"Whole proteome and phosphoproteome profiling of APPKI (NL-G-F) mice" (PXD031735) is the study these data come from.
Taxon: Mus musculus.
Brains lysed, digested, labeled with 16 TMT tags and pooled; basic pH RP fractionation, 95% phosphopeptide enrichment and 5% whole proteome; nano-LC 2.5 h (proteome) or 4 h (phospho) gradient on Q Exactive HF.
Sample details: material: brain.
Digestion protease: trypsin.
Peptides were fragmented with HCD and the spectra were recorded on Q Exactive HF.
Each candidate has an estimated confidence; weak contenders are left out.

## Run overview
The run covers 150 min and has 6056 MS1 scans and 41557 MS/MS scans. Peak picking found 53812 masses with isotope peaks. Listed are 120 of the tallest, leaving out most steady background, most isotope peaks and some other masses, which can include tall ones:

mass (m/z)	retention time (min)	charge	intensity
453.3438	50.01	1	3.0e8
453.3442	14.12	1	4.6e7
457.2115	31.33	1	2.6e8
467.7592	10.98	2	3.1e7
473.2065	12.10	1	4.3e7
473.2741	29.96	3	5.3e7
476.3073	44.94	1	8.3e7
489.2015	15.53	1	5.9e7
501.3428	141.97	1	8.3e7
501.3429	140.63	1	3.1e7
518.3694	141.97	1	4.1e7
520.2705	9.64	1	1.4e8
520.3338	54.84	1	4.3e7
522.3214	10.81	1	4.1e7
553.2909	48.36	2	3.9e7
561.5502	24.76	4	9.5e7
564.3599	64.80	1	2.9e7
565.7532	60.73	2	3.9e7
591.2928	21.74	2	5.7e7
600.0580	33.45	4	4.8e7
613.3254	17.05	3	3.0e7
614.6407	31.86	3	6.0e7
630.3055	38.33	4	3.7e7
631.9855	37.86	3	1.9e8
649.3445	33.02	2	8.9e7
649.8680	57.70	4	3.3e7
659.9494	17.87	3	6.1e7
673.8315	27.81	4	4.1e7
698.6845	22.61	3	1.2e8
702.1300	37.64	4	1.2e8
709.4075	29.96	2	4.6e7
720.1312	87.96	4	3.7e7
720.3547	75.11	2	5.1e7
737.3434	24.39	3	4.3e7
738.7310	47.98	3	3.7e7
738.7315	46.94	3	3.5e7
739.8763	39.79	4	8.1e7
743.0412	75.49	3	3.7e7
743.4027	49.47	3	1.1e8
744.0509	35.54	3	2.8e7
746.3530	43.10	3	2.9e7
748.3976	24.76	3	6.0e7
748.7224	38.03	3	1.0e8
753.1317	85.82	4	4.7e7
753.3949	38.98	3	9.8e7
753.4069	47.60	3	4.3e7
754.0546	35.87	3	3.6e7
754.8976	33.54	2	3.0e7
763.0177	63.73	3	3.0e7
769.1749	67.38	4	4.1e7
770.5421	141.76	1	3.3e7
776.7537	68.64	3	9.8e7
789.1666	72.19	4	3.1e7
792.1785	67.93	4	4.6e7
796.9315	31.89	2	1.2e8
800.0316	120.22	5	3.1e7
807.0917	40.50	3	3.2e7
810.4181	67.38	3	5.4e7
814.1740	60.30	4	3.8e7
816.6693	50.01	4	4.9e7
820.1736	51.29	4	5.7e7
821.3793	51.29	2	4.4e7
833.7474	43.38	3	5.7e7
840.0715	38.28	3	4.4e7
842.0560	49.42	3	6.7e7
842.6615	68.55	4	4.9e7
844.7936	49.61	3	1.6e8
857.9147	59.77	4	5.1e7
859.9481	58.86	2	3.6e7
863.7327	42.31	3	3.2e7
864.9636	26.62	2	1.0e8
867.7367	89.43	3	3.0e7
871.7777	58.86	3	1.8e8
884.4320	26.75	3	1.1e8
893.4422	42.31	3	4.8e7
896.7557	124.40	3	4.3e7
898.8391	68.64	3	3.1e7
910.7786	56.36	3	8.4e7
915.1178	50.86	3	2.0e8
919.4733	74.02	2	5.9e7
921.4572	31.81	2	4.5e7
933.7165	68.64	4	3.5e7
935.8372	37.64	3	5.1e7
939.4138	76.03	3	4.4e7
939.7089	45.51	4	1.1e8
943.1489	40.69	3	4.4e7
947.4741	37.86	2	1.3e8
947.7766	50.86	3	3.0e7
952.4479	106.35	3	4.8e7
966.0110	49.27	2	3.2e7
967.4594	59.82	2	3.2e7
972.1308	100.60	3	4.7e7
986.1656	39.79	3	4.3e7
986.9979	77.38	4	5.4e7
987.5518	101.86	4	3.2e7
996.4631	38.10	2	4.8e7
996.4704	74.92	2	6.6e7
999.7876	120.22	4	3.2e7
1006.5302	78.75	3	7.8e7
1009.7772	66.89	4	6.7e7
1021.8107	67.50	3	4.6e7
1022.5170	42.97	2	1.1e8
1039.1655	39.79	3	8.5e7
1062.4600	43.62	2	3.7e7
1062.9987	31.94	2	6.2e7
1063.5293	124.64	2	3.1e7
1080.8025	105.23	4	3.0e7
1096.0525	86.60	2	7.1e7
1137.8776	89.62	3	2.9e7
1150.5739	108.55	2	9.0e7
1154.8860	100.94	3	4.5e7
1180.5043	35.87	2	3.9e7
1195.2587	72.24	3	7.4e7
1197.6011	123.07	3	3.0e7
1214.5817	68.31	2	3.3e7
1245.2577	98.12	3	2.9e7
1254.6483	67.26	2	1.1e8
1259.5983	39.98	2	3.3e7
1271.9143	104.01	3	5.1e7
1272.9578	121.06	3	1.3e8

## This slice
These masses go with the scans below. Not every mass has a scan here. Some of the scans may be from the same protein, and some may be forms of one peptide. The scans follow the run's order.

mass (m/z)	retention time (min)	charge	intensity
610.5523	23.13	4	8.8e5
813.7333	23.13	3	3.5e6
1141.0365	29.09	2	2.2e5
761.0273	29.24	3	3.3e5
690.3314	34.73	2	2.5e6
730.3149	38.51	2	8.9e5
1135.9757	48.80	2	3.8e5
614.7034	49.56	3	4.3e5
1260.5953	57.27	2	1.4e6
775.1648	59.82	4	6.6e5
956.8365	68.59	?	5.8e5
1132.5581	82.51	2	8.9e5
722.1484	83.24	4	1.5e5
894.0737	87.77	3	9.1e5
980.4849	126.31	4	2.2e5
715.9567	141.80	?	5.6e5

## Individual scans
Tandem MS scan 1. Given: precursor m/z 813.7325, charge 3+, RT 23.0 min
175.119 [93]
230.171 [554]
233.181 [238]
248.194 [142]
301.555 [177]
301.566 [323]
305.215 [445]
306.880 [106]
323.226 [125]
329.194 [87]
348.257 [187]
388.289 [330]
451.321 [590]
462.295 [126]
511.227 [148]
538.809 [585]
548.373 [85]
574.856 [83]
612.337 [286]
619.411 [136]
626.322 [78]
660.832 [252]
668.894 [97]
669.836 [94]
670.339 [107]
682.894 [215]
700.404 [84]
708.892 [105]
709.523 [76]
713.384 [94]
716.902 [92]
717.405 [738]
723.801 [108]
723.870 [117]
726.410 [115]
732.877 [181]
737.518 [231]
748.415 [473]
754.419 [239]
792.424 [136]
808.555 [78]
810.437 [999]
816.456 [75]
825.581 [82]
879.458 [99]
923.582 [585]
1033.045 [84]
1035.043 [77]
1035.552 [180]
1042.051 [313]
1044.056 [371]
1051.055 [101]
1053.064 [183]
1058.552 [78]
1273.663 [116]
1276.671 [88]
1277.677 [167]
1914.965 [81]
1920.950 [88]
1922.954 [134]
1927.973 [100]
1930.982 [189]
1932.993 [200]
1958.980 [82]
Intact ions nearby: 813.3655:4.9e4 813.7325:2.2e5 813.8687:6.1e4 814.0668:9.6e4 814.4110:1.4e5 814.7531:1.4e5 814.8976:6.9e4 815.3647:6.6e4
Ion assignments:
y1: 451.321
y2: 612.337
y3: 713.384
y4: 810.437
b1: 737.518
b2: 808.555
b3: 923.582
b3++: 462.295
y4-H2O: 792.424
y5-H3PO4: 879.458
y8-H3PO4++: 626.322
b5-H3PO4++: 574.856
b7-H3PO4++: 682.894
a1: 709.523
whole tag: 305.215
Interpretation: [+304.2071]-K[+304.2071]ADS[+79.9663]RSES[+79.9663]PTC[+58.0055]K[+304.2071]
P(correct): 85%
Next best: anything else - 15%
Protein: FXYD domain-containing ion transport regulator 7 (Fxyd7, P59648)

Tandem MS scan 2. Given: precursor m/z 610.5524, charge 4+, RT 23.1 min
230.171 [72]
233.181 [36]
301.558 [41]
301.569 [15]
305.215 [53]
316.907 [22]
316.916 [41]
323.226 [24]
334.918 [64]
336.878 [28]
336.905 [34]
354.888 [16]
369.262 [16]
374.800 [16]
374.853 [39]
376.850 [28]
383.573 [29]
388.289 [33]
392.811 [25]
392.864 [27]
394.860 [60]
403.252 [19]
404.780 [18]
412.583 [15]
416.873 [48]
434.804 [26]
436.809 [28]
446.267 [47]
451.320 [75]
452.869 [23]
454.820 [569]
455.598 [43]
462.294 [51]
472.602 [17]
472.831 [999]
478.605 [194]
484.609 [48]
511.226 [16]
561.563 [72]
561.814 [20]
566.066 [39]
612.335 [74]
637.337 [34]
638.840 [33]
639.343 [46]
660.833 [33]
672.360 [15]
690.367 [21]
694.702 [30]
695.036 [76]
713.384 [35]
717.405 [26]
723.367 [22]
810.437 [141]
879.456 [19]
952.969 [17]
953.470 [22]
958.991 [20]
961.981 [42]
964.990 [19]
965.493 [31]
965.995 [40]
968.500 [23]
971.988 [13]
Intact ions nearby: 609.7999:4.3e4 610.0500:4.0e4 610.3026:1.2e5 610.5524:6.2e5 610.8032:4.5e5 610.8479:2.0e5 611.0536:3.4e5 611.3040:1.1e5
Ion assignments:
y1: 451.320
y2: 612.335
y3: 713.384
y4: 810.437
b1++: 369.262
b2++: 404.780
b3++: 462.294
y5-H3PO4: 879.456
b7-NH3++: 723.367
whole tag: 305.215
Interpretation: [+304.2071]-K[+304.2071]ADSRS[+79.9663]ES[+79.9663]PTC[+58.0055]K[+304.2071]
P(correct): 50%
Next best: [+304.2071]-K[+304.2071]ADS[+79.9663]RSES[+79.9663]PTC[+58.0055]K[+304.2071] - 35%; [+304.2071]-K[+304.2071]ADS[+79.9663]RS[+79.9663]ESPTC[+58.0055]K[+304.2071] - 5%
Too few site-determining ions to place the modification firmly.
Protein: FXYD domain-containing ion transport regulator 7 (Fxyd7, P59648)

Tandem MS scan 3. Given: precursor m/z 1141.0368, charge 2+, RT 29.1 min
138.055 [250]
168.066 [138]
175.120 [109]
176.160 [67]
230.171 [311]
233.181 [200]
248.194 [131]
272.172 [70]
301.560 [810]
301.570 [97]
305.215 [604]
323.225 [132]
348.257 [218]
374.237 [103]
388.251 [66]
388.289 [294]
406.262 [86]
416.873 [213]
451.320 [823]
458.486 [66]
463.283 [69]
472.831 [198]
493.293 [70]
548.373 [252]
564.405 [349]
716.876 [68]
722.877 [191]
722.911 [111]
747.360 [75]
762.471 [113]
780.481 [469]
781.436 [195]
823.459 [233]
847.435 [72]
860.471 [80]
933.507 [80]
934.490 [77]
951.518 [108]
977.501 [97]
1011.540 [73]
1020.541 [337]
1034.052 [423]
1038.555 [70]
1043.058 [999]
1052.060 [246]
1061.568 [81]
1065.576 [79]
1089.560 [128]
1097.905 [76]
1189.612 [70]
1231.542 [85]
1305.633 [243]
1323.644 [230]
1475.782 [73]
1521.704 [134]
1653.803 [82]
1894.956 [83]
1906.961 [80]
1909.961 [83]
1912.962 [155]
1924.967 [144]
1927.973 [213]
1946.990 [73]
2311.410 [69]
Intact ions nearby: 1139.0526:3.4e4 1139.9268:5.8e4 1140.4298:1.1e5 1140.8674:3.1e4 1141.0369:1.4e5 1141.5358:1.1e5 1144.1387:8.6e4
Ion assignments:
y1: 451.320
y2: 564.405
y4: 780.481
b1: 406.262
b2: 493.293
b5: 823.459
b6: 951.518
y4-H2O: 762.471
y7-H3PO4: 1065.576
b6-H2O: 933.507
b6-NH3: 934.490
b7-H3PO4: 1020.541
whole tag: 305.215
Interpretation: (tmtpro)-TSSSRQS(ph)S(ph)TDSELK(tmtpro)
P(correct): 35%
Next best: (tmtpro)-TSSSRQS(ph)ST(ph)DSELK(tmtpro) - 30%; (tmtpro)-TSSSRQS(ph)STDS(ph)ELK(tmtpro) - 15%; (tmtpro)-TSSSRQSS(ph)T(ph)DSELK(tmtpro) - 10%
Too few site-determining ions to place the modification firmly.
Protein: R3H domain-containing protein 2 (R3hdm2, Q80TM6)

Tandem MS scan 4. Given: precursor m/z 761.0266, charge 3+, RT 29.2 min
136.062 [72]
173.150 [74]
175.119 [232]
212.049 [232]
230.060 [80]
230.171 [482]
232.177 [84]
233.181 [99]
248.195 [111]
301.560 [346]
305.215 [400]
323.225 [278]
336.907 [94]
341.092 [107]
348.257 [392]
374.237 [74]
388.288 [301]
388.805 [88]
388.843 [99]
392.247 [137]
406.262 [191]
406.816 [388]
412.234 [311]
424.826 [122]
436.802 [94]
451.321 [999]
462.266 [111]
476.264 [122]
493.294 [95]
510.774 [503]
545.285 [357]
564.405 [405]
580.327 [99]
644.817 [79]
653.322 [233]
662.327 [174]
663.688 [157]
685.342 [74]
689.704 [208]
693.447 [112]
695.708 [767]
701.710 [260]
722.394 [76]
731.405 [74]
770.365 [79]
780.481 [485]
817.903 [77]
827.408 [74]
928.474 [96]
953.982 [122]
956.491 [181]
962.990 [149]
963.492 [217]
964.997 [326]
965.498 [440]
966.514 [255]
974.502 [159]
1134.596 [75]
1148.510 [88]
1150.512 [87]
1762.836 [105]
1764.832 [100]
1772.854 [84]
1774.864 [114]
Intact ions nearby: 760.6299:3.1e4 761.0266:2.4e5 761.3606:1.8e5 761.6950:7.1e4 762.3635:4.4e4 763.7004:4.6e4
Ion assignments:
y1: 451.321
y2: 564.405
y3: 693.447
y4: 780.481
b1: 406.262
b2: 493.294
b3: 580.327
b5++: 412.234
b6++: 476.264
b7-H3PO4++: 510.774
whole tag: 305.215
Interpretation: (tmtpro)-TSSSRQS(ph)S(ph)TDSELK(tmtpro)
P(correct): 45%
Next best: (tmtpro)-TSSSRQS(ph)ST(ph)DSELK(tmtpro) - 40%; (tmtpro)-TSSSRQS(ph)STDS(ph)ELK(tmtpro) - 10%
Too few site-determining ions to place the modification firmly.
Protein: R3H domain-containing protein 2 (R3hdm2, Q80TM6)

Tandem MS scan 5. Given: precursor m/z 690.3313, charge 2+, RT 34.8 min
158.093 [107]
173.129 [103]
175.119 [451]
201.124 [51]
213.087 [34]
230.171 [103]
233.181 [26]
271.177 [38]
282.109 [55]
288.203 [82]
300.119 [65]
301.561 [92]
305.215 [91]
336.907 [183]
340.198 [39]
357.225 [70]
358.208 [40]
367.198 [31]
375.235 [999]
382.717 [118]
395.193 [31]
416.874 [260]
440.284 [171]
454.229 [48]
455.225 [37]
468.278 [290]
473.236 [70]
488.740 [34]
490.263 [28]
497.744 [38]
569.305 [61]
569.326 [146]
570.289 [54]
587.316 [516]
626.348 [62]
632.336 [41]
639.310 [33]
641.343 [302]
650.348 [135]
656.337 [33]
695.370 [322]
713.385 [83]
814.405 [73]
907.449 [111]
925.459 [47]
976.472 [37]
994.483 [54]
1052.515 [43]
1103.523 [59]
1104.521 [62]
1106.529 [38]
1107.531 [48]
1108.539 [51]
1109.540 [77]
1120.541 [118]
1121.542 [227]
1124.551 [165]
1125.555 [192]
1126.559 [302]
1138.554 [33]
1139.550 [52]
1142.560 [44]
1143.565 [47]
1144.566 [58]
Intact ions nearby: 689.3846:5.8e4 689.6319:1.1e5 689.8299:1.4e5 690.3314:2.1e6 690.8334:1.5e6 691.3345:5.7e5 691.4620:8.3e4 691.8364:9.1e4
Ion assignments:
y1: 175.119
y2: 288.203
y3: 375.235
y4: 490.263
y5: 587.316
b1: 468.278
b2: 569.326
b3: 626.348
y1-NH3: 158.093
y2-NH3: 271.177
y3-H2O: 357.225
y3-NH3: 358.208
y4-NH3: 473.236
y5-H2O: 569.305
y5-NH3: 570.289
y6-H3PO4: 656.337
y8-H3PO4: 814.405
b4-H3PO4: 695.370
b6-H3PO4: 907.449
b7-H3PO4: 994.483
a1: 440.284
p-H3PO4++: 641.343
internal-SL-CO: 173.129
internal-SL: 201.124
internal-PD: 213.087
internal-PDS-H2O: 282.109
internal-PDS: 300.119
whole tag: 305.215
Interpretation: (tmtpro)-YTGS(ph)PDSLR
P(correct): 99%
Next best: nothing close
Protein: Plexin-A4 (Plxna4, Q80UG2) (or a close relative)

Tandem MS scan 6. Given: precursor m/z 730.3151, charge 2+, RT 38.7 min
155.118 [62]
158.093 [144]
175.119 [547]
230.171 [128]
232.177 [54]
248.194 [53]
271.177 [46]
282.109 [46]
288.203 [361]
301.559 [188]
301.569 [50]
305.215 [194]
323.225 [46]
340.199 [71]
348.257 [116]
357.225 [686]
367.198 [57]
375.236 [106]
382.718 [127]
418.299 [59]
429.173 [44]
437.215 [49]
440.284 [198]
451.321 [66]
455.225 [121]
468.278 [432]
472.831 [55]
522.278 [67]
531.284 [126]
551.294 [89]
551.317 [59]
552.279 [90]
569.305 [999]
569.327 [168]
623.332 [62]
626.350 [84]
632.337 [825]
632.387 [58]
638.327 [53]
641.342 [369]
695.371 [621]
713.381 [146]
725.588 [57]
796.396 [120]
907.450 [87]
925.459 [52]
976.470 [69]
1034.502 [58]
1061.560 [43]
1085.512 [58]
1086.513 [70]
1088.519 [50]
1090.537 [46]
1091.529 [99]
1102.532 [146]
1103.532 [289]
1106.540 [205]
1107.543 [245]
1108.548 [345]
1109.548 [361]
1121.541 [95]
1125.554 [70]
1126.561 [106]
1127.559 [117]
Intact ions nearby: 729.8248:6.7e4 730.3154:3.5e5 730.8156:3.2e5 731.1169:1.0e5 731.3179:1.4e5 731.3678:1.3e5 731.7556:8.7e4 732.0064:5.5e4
Relative to scan 5, the neutral mass is about 79.97 Da heavier. Recurring here: that scan's b1, b2, b3, y1 and y2.
Ion assignments:
y1: 175.119
y2: 288.203
b1: 468.278
b2: 569.327
b3: 626.350
y1-NH3: 158.093
y2-NH3: 271.177
y3-H3PO4: 357.225
y5-H3PO4: 569.305
b2-H2O: 551.317
b4-H3PO4: 695.371
b6-H3PO4: 907.450
a1: 440.284
whole tag: 305.215
Interpretation: (tmtpro)-YTGS(ph)PDS(ph)LR
P(correct): 99%
Next best: nothing close
Protein: Plexin-A4 (Plxna4, Q80UG2) (or a close relative)

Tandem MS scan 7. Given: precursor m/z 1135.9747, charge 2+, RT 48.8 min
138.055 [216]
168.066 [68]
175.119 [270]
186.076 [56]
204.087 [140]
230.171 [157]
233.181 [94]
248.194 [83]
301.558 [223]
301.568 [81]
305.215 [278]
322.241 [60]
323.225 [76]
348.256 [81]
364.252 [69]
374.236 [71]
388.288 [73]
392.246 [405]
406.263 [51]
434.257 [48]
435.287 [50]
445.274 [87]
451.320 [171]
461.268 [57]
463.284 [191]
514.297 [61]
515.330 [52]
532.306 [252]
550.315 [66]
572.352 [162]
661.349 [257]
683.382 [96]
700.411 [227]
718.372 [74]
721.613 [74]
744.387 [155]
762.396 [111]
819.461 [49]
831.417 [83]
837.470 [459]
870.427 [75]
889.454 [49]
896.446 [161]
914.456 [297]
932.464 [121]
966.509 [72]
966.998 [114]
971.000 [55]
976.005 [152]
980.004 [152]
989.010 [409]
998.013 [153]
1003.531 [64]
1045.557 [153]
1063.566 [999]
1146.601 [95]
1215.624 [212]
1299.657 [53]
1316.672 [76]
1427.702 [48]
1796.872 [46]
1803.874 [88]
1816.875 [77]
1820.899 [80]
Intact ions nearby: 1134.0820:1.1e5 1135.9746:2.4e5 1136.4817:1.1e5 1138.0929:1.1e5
Ion assignments:
y1: 175.119
y5: 515.330
y6: 572.352
y7: 700.411
y8: 837.470
y9: 966.509
y10: 1063.566
b1: 392.246
b2: 463.284
b3: 550.315
y7-NH3: 683.382
y10-H2O: 1045.557
y11-H3PO4: 1146.601
b2-H2O: 445.274
b3-H2O: 532.306
b4-H2O: 661.349
b5-H3PO4: 762.396
a1: 364.252
a2: 435.287
whole tag: 305.215
Interpretation: (tmtpro)-SASET(ph)S(ph)T(ph)PEHQGGGLLR
P(correct): 70%
Next best: (tmtpro)-SAS(ph)ETS(ph)T(ph)PEHQGGGLLR - 25%
Too few site-determining ions to place the modification firmly.
Protein: Fibronectin type III domain-containing protein 5 (Fndc5, Q8K4Z2)

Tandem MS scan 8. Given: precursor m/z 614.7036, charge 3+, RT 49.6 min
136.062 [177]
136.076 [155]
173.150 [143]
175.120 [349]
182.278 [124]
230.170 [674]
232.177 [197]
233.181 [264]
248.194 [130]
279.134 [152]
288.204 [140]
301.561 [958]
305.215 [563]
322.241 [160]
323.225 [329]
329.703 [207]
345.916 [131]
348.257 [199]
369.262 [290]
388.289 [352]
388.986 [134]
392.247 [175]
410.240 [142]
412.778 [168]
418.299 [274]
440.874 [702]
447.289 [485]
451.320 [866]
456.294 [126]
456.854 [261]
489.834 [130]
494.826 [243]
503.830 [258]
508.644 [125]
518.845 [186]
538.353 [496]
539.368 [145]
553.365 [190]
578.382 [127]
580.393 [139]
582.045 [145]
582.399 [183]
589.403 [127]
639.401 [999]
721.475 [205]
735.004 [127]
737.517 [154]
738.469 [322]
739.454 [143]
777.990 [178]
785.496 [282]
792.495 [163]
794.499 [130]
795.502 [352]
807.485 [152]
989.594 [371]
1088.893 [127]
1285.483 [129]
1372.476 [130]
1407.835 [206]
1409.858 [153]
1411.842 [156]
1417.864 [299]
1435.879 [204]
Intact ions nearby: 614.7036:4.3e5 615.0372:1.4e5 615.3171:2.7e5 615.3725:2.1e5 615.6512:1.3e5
Ion assignments:
y1: 451.320
y2: 538.353
y3: 639.401
y4: 738.469
b1: 737.517
b1++: 369.262
b2++: 412.778
b3-H3PO4++: 447.289
b4-H3PO4++: 503.830
b5-H3PO4++: 553.365
p-H3PO4+++: 582.045
whole tag: 305.215
Interpretation: (tmtpro)-K(tmtpro)SS(ph)LVTSK(tmtpro)
P(correct): 95%
Next best: nothing close
Protein: Alpha-endosulfine (Ensa, P60840)

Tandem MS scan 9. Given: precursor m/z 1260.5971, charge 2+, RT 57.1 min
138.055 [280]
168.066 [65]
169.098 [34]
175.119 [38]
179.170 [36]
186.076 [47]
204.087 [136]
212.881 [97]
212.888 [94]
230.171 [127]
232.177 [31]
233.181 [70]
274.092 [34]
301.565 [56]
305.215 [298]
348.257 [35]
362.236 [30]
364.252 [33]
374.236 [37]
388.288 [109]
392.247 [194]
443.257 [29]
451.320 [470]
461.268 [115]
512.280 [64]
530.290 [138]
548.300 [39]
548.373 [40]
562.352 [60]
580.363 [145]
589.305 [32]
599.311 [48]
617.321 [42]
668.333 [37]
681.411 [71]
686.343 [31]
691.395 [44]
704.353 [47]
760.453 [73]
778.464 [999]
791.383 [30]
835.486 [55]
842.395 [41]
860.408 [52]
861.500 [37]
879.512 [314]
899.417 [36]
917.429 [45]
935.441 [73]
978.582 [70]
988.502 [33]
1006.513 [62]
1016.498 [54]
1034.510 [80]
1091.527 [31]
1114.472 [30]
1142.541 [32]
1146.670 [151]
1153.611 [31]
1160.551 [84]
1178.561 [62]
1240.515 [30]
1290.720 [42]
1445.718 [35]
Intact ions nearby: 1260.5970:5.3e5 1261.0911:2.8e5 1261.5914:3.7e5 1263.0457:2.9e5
Ion assignments:
y1: 451.320
y2: 580.363
y3: 681.411
y4: 778.464
y5: 879.512
y6: 978.582
y8: 1146.670
y10: 1290.720
b1: 392.247
y2-H2O: 562.352
y4-H2O: 760.453
y5-H2O: 861.500
b2-H3PO4: 461.268
b3-H3PO4: 548.300
a1: 364.252
internal-PA: 169.098
whole tag: 305.215
Interpretation: (tmtpro)-SS(ph)SSSSS(ph)GVGSPAVTPTEK(tmtpro)
P(correct): 10%
Next best: (tmtpro)-SS(ph)SSSS(ph)SGVGSPAVTPTEK(tmtpro) - 10%; (tmtpro)-SS(ph)SS(ph)SSSGVGSPAVTPTEK(tmtpro) - 10%; (tmtpro)-SS(ph)SSS(ph)SSGVGSPAVTPTEK(tmtpro) - 10%; anything else - 60%
Too few site-determining ions to place the modification firmly.
Protein: SLIT-ROBO Rho GTPase-activating protein 3 (Srgap3, Q812A2), if the peptide is right

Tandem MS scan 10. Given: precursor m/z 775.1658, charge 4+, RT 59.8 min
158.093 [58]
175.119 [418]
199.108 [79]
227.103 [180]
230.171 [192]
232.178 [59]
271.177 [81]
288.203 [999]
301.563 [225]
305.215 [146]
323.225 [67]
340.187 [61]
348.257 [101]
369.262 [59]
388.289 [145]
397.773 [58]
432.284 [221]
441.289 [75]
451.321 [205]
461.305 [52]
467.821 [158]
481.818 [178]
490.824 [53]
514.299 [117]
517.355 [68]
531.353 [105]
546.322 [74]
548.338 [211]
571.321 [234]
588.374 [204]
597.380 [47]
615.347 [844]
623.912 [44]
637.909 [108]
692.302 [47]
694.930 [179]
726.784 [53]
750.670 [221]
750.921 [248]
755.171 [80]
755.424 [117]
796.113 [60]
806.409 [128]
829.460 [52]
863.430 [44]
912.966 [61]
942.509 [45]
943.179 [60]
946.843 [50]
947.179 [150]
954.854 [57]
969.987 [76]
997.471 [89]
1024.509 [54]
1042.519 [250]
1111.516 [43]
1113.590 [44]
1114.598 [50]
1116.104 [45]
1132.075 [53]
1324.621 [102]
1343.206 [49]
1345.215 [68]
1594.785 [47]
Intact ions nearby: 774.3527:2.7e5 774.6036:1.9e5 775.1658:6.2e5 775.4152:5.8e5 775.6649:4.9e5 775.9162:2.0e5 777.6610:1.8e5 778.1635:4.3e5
Ion assignments:
y1: 175.119
y2: 288.203
y4: 514.299
y5: 615.347
y9: 1042.519
y14++: 806.409
y15++: 863.430
y16++: 912.966
y17++: 969.987
b1++: 369.262
b2++: 397.773
y1-NH3: 158.093
y2-NH3: 271.177
y9-H2O: 1024.509
y14-NH3: 1594.785
y21-H3PO4++: 1132.075
b3-H3PO4++: 432.284
b4-H3PO4++: 481.818
b5-H3PO4++: 531.353
b6-H3PO4++: 588.374
b7-H3PO4++: 637.909
b8-H3PO4++: 694.930
p-H3PO4++++: 750.670
internal-PT: 199.108
internal-PE: 227.103
internal-PEI: 340.187
whole tag: 305.215
p-H3PO4++++ iso1: 750.921
Interpretation: (tmtpro)-K(tmtpro)GS(ph)VVNVNPTNTRPQSDTPEIR
P(correct): 99%
Next best: nothing close
Protein: Mitogen-activated protein kinase kinase kinase kinase 4 (Map4k4, P97820)

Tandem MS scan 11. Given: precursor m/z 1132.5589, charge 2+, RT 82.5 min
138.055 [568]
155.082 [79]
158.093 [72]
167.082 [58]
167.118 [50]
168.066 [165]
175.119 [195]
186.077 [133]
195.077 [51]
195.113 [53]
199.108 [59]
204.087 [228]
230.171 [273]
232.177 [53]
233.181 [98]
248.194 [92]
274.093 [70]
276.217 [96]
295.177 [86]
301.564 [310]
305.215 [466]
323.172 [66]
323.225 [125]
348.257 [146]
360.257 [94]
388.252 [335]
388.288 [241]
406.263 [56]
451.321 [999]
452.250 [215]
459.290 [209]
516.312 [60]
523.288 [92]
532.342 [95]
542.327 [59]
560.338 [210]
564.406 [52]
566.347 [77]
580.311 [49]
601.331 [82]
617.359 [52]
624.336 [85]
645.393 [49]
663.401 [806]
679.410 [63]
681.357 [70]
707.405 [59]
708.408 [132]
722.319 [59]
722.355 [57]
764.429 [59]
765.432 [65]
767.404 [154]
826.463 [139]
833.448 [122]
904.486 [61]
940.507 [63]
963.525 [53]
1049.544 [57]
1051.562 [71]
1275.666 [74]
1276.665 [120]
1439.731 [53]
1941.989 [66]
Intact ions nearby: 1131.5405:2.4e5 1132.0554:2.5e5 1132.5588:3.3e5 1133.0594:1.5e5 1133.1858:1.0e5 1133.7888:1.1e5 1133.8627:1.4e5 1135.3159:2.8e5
Ion assignments:
y1: 451.321
y2: 566.347
y3: 663.401
y4: 826.463
y5: 940.507
b1: 452.250
b2: 523.288
b3: 624.336
y3-H2O: 645.393
b2-CH4SO: 459.290
b3-CH4SO: 560.338
b4-CH4SO: 707.405
b5-CH4SO: 764.429
whole tag: 305.215
b4-CH4SO iso1: 708.408
b5-CH4SO iso1: 765.432
Interpretation: (tmtpro)-M(ox)ATFGS(ph)AGSINYPDK(tmtpro) as its M+1 isotope
P(correct): 60%
Next best: (tmtpro)-M(ox)ATFGSAGS(ph)INYPDK(tmtpro) as its M+1 isotope - 30%
Too few site-determining ions to place the modification firmly.
Protein: SLIT-ROBO Rho GTPase-activating protein 3 (Srgap3, Q812A2)

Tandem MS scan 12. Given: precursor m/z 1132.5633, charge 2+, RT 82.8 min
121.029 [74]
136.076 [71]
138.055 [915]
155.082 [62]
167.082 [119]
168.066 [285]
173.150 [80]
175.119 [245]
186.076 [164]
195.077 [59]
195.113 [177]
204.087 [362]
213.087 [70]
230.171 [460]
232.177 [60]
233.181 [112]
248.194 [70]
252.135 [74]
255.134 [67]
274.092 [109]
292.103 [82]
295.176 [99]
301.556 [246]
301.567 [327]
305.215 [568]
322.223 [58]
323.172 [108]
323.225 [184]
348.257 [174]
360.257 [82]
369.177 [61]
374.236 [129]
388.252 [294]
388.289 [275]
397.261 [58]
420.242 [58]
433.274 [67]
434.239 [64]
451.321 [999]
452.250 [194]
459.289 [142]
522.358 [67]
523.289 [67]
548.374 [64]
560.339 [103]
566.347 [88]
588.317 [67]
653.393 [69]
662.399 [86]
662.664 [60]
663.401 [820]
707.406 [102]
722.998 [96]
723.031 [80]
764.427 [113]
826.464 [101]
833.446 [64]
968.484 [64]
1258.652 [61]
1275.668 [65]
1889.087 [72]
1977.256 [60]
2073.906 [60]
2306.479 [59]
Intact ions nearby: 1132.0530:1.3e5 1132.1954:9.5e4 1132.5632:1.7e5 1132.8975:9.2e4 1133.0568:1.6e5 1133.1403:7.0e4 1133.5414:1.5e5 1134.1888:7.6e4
Ion assignments:
y1: 451.321
y2: 566.347
y3: 663.401
y4: 826.464
b1: 452.250
b2: 523.289
b2-CH4SO: 459.289
b7-H3PO4: 968.484
imm Y: 136.076
whole tag: 305.215
Interpretation: (tmtpro)-M(ox)AT(ph)FGSAGSINYPDK(tmtpro) as its M+1 isotope
P(correct): 30%
Next best: (tmtpro)-M(ox)ATFGS(ph)AGSINYPDK(tmtpro) as its M+1 isotope - 25%; (tmtpro)-M(ox)ATFGSAGS(ph)INYPDK(tmtpro) as its M+1 isotope - 20%; anything else - 25%
Too few site-determining ions to place the modification firmly.
Protein: SLIT-ROBO Rho GTPase-activating protein 3 (Srgap3, Q812A2), if the peptide is right

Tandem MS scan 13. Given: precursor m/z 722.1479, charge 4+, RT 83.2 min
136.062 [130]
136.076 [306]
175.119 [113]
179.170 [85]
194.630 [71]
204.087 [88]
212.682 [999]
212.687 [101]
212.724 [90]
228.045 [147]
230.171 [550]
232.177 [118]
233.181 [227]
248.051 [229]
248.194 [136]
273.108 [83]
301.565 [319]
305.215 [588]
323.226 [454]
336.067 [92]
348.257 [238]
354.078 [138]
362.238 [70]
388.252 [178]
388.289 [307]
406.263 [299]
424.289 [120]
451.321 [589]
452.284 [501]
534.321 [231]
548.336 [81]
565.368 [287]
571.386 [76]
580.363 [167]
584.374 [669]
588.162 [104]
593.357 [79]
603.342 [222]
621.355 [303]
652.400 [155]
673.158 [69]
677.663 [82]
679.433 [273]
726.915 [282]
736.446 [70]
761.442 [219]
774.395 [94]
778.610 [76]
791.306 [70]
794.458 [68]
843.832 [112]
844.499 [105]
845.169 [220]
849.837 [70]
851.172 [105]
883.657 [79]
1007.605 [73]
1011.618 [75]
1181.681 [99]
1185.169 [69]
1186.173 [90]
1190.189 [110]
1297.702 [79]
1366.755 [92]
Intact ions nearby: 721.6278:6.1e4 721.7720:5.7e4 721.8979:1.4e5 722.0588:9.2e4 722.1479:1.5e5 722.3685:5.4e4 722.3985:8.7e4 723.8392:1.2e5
Ion assignments:
y1: 451.321
y2: 580.363
y3: 679.433
y4: 794.458
b1: 452.284
b2: 565.368
b3: 652.400
y8-H3PO4++: 761.442
b5-H3PO4++: 584.374
a1: 424.289
whole tag: 305.215
Interpretation: (tmtpro)-FISK(tmtpro)T(ph)PS(ph)K(tmtpro)EDVEK(tmtpro) as its M+1 isotope
P(correct): 98%
Next best: nothing close
Protein: R3H domain-containing protein 2 (R3hdm2, Q80TM6)

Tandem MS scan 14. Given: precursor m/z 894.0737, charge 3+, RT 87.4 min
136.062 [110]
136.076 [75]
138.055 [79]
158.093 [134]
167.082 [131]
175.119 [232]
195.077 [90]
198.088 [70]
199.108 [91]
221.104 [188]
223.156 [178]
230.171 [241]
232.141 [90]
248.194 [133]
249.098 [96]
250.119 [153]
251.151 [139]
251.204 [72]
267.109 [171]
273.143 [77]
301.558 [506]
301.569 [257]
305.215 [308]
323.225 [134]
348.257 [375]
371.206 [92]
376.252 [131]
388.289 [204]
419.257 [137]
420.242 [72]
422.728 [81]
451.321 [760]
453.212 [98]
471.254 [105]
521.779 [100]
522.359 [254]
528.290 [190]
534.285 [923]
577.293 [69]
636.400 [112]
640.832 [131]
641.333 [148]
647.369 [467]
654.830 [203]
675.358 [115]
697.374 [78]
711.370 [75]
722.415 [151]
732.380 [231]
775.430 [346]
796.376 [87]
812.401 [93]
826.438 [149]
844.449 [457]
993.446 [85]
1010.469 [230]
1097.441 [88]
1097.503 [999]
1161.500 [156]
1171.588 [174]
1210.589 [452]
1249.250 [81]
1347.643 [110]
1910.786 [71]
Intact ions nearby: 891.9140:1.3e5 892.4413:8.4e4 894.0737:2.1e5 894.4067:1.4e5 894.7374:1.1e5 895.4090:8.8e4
Ion assignments:
y1: 175.119
y2: 232.141
y8: 796.376
y11: 1161.500
b1: 419.257
b2: 534.285
b3: 647.369
b4: 775.430
y1-NH3: 158.093
y6-CH4SO: 528.290
y7-CH4SO: 675.358
y8-CH4SO: 732.380
y10-CH4SO: 1010.469
y11-CH4SO: 1097.503
y12-CH4SO: 1210.589
y13-CH4SO: 1347.643
b5-H3PO4: 844.449
b8-H3PO4: 1171.588
b9-H3PO4++: 654.830
b10-H3PO4++: 711.370
b12-H3PO4++: 812.401
internal-HISD: 453.212
imm Y: 136.076
whole tag: 305.215
Interpretation: (tmtpro)-NDLQS(ph)PTEHISDYGFGGVM(ox)GR
P(correct): 99%
Next best: nothing close
Protein: SLIT-ROBO Rho GTPase-activating protein 3 (Srgap3, Q812A2)

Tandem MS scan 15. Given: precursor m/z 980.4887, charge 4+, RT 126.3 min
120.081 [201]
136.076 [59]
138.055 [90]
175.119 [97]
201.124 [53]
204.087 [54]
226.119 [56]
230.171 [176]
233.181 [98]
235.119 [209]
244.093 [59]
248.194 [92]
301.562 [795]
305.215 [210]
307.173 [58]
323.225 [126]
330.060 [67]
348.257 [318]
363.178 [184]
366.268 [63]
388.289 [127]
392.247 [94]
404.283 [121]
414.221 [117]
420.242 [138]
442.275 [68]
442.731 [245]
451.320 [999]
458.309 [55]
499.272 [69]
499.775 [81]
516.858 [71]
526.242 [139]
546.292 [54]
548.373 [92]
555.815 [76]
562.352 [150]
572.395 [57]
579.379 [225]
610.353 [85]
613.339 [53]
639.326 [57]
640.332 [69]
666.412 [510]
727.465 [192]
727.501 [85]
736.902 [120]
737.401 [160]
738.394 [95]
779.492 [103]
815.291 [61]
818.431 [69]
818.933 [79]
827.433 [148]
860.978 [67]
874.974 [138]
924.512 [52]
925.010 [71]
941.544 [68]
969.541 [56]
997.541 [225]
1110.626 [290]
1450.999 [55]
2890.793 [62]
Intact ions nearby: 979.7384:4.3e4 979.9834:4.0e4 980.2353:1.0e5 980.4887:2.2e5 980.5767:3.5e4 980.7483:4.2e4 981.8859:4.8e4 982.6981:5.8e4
Ion assignments:
y1: 451.320
y2: 579.379
y3: 666.412
y4: 779.492
b1: 442.275
b3: 613.339
b3++: 307.173
b5: 827.433
b5++: 414.221
b6++: 442.731
b7: 997.541
b7++: 499.272
b8: 1110.626
b8++: 555.815
b11++: 736.902
b12++: 818.431
b13++: 874.974
b14++: 924.512
y2-NH3: 562.352
a7: 969.541
internal-SL: 201.124
internal-PH: 235.119
internal-QD: 244.093
internal-PHQ: 363.178
internal-PHQY: 526.242
internal-PHQYI: 639.326
internal-PHQYIV: 738.394
imm F: 120.081
imm Y: 136.076
whole tag: 305.215
b7++ iso1: 499.775
internal-PHQYI iso1: 640.332
b11++ iso1: 737.401
b12++ iso1: 818.933
b14++ iso1: 925.010
Interpretation: (tmtpro)-HNGVDGLIPHQYIVVQDMDDAFS(ph)DSLSQK(tmtpro) as its M+2 isotope
P(correct): 55%
Next best: (tmtpro)-HNGVDGLIPHQYIVVQDMDDAFSDS(ph)LSQK(tmtpro) as its M+2 isotope - 40%
Too few site-determining ions to place the modification firmly.
Protein: SLIT-ROBO Rho GTPase-activating protein 3 (Srgap3, Q812A2)

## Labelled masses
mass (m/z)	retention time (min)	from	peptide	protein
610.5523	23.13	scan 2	[+304.2071]-K[+304.2071]ADSRS[+79.9663]ES[+79.9663]PTC[+58.0055]K[+304.2071] (site uncertain)	Fxyd7
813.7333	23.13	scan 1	[+304.2071]-K[+304.2071]ADS[+79.9663]RSES[+79.9663]PTC[+58.0055]K[+304.2071]	Fxyd7
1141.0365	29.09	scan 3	(tmtpro)-TSSSRQS(ph)S(ph)TDSELK(tmtpro) (site uncertain)	R3hdm2
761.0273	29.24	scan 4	(tmtpro)-TSSSRQS(ph)S(ph)TDSELK(tmtpro) (site uncertain)	R3hdm2
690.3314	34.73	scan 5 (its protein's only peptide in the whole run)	(tmtpro)-YTGS(ph)PDSLR	Plxna4 (or a close relative) (rests on one peptide)
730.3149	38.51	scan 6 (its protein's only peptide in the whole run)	(tmtpro)-YTGS(ph)PDS(ph)LR	Plxna4 (or a close relative) (rests on one peptide)
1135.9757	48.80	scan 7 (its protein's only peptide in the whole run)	(tmtpro)-SASET(ph)S(ph)T(ph)PEHQGGGLLR (site uncertain)	Fndc5 (rests on one peptide)
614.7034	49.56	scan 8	(tmtpro)-K(tmtpro)SS(ph)LVTSK(tmtpro)	Ensa
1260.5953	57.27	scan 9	(tmtpro)-SS(ph)SSSSS(ph)GVGSPAVTPTEK(tmtpro) (only a guess)	Srgap3, if the peptide is right
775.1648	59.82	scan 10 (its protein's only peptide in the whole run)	(tmtpro)-K(tmtpro)GS(ph)VVNVNPTNTRPQSDTPEIR	Map4k4 (rests on one peptide)
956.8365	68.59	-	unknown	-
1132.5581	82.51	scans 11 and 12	(tmtpro)-M(ox)ATFGS(ph)AGSINYPDK(tmtpro) as its M+1 isotope (site uncertain)	Srgap3
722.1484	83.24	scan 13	(tmtpro)-FISK(tmtpro)T(ph)PS(ph)K(tmtpro)EDVEK(tmtpro) as its M+1 isotope	R3hdm2
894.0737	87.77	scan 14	(tmtpro)-NDLQS(ph)PTEHISDYGFGGVM(ox)GR	Srgap3
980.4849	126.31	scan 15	(tmtpro)-HNGVDGLIPHQYIVVQDMDDAFS(ph)DSLSQK(tmtpro) as its M+2 isotope (site uncertain)	Srgap3
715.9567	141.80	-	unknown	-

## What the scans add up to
- Scans 3, 4 and 13: 2 peptides of R3H domain-containing protein 2 (R3hdm2, Q80TM6). These scans cover residues 31-43 and 340-353 of its 1044 residues.
- Scans 11, 14 and 15: 3 peptides of SLIT-ROBO Rho GTPase-activating protein 3 (Srgap3, Q812A2). These scans cover residues 786-814, 833-853 and 914-928 of its 1099 residues. Scans 9 and 12 may belong here too.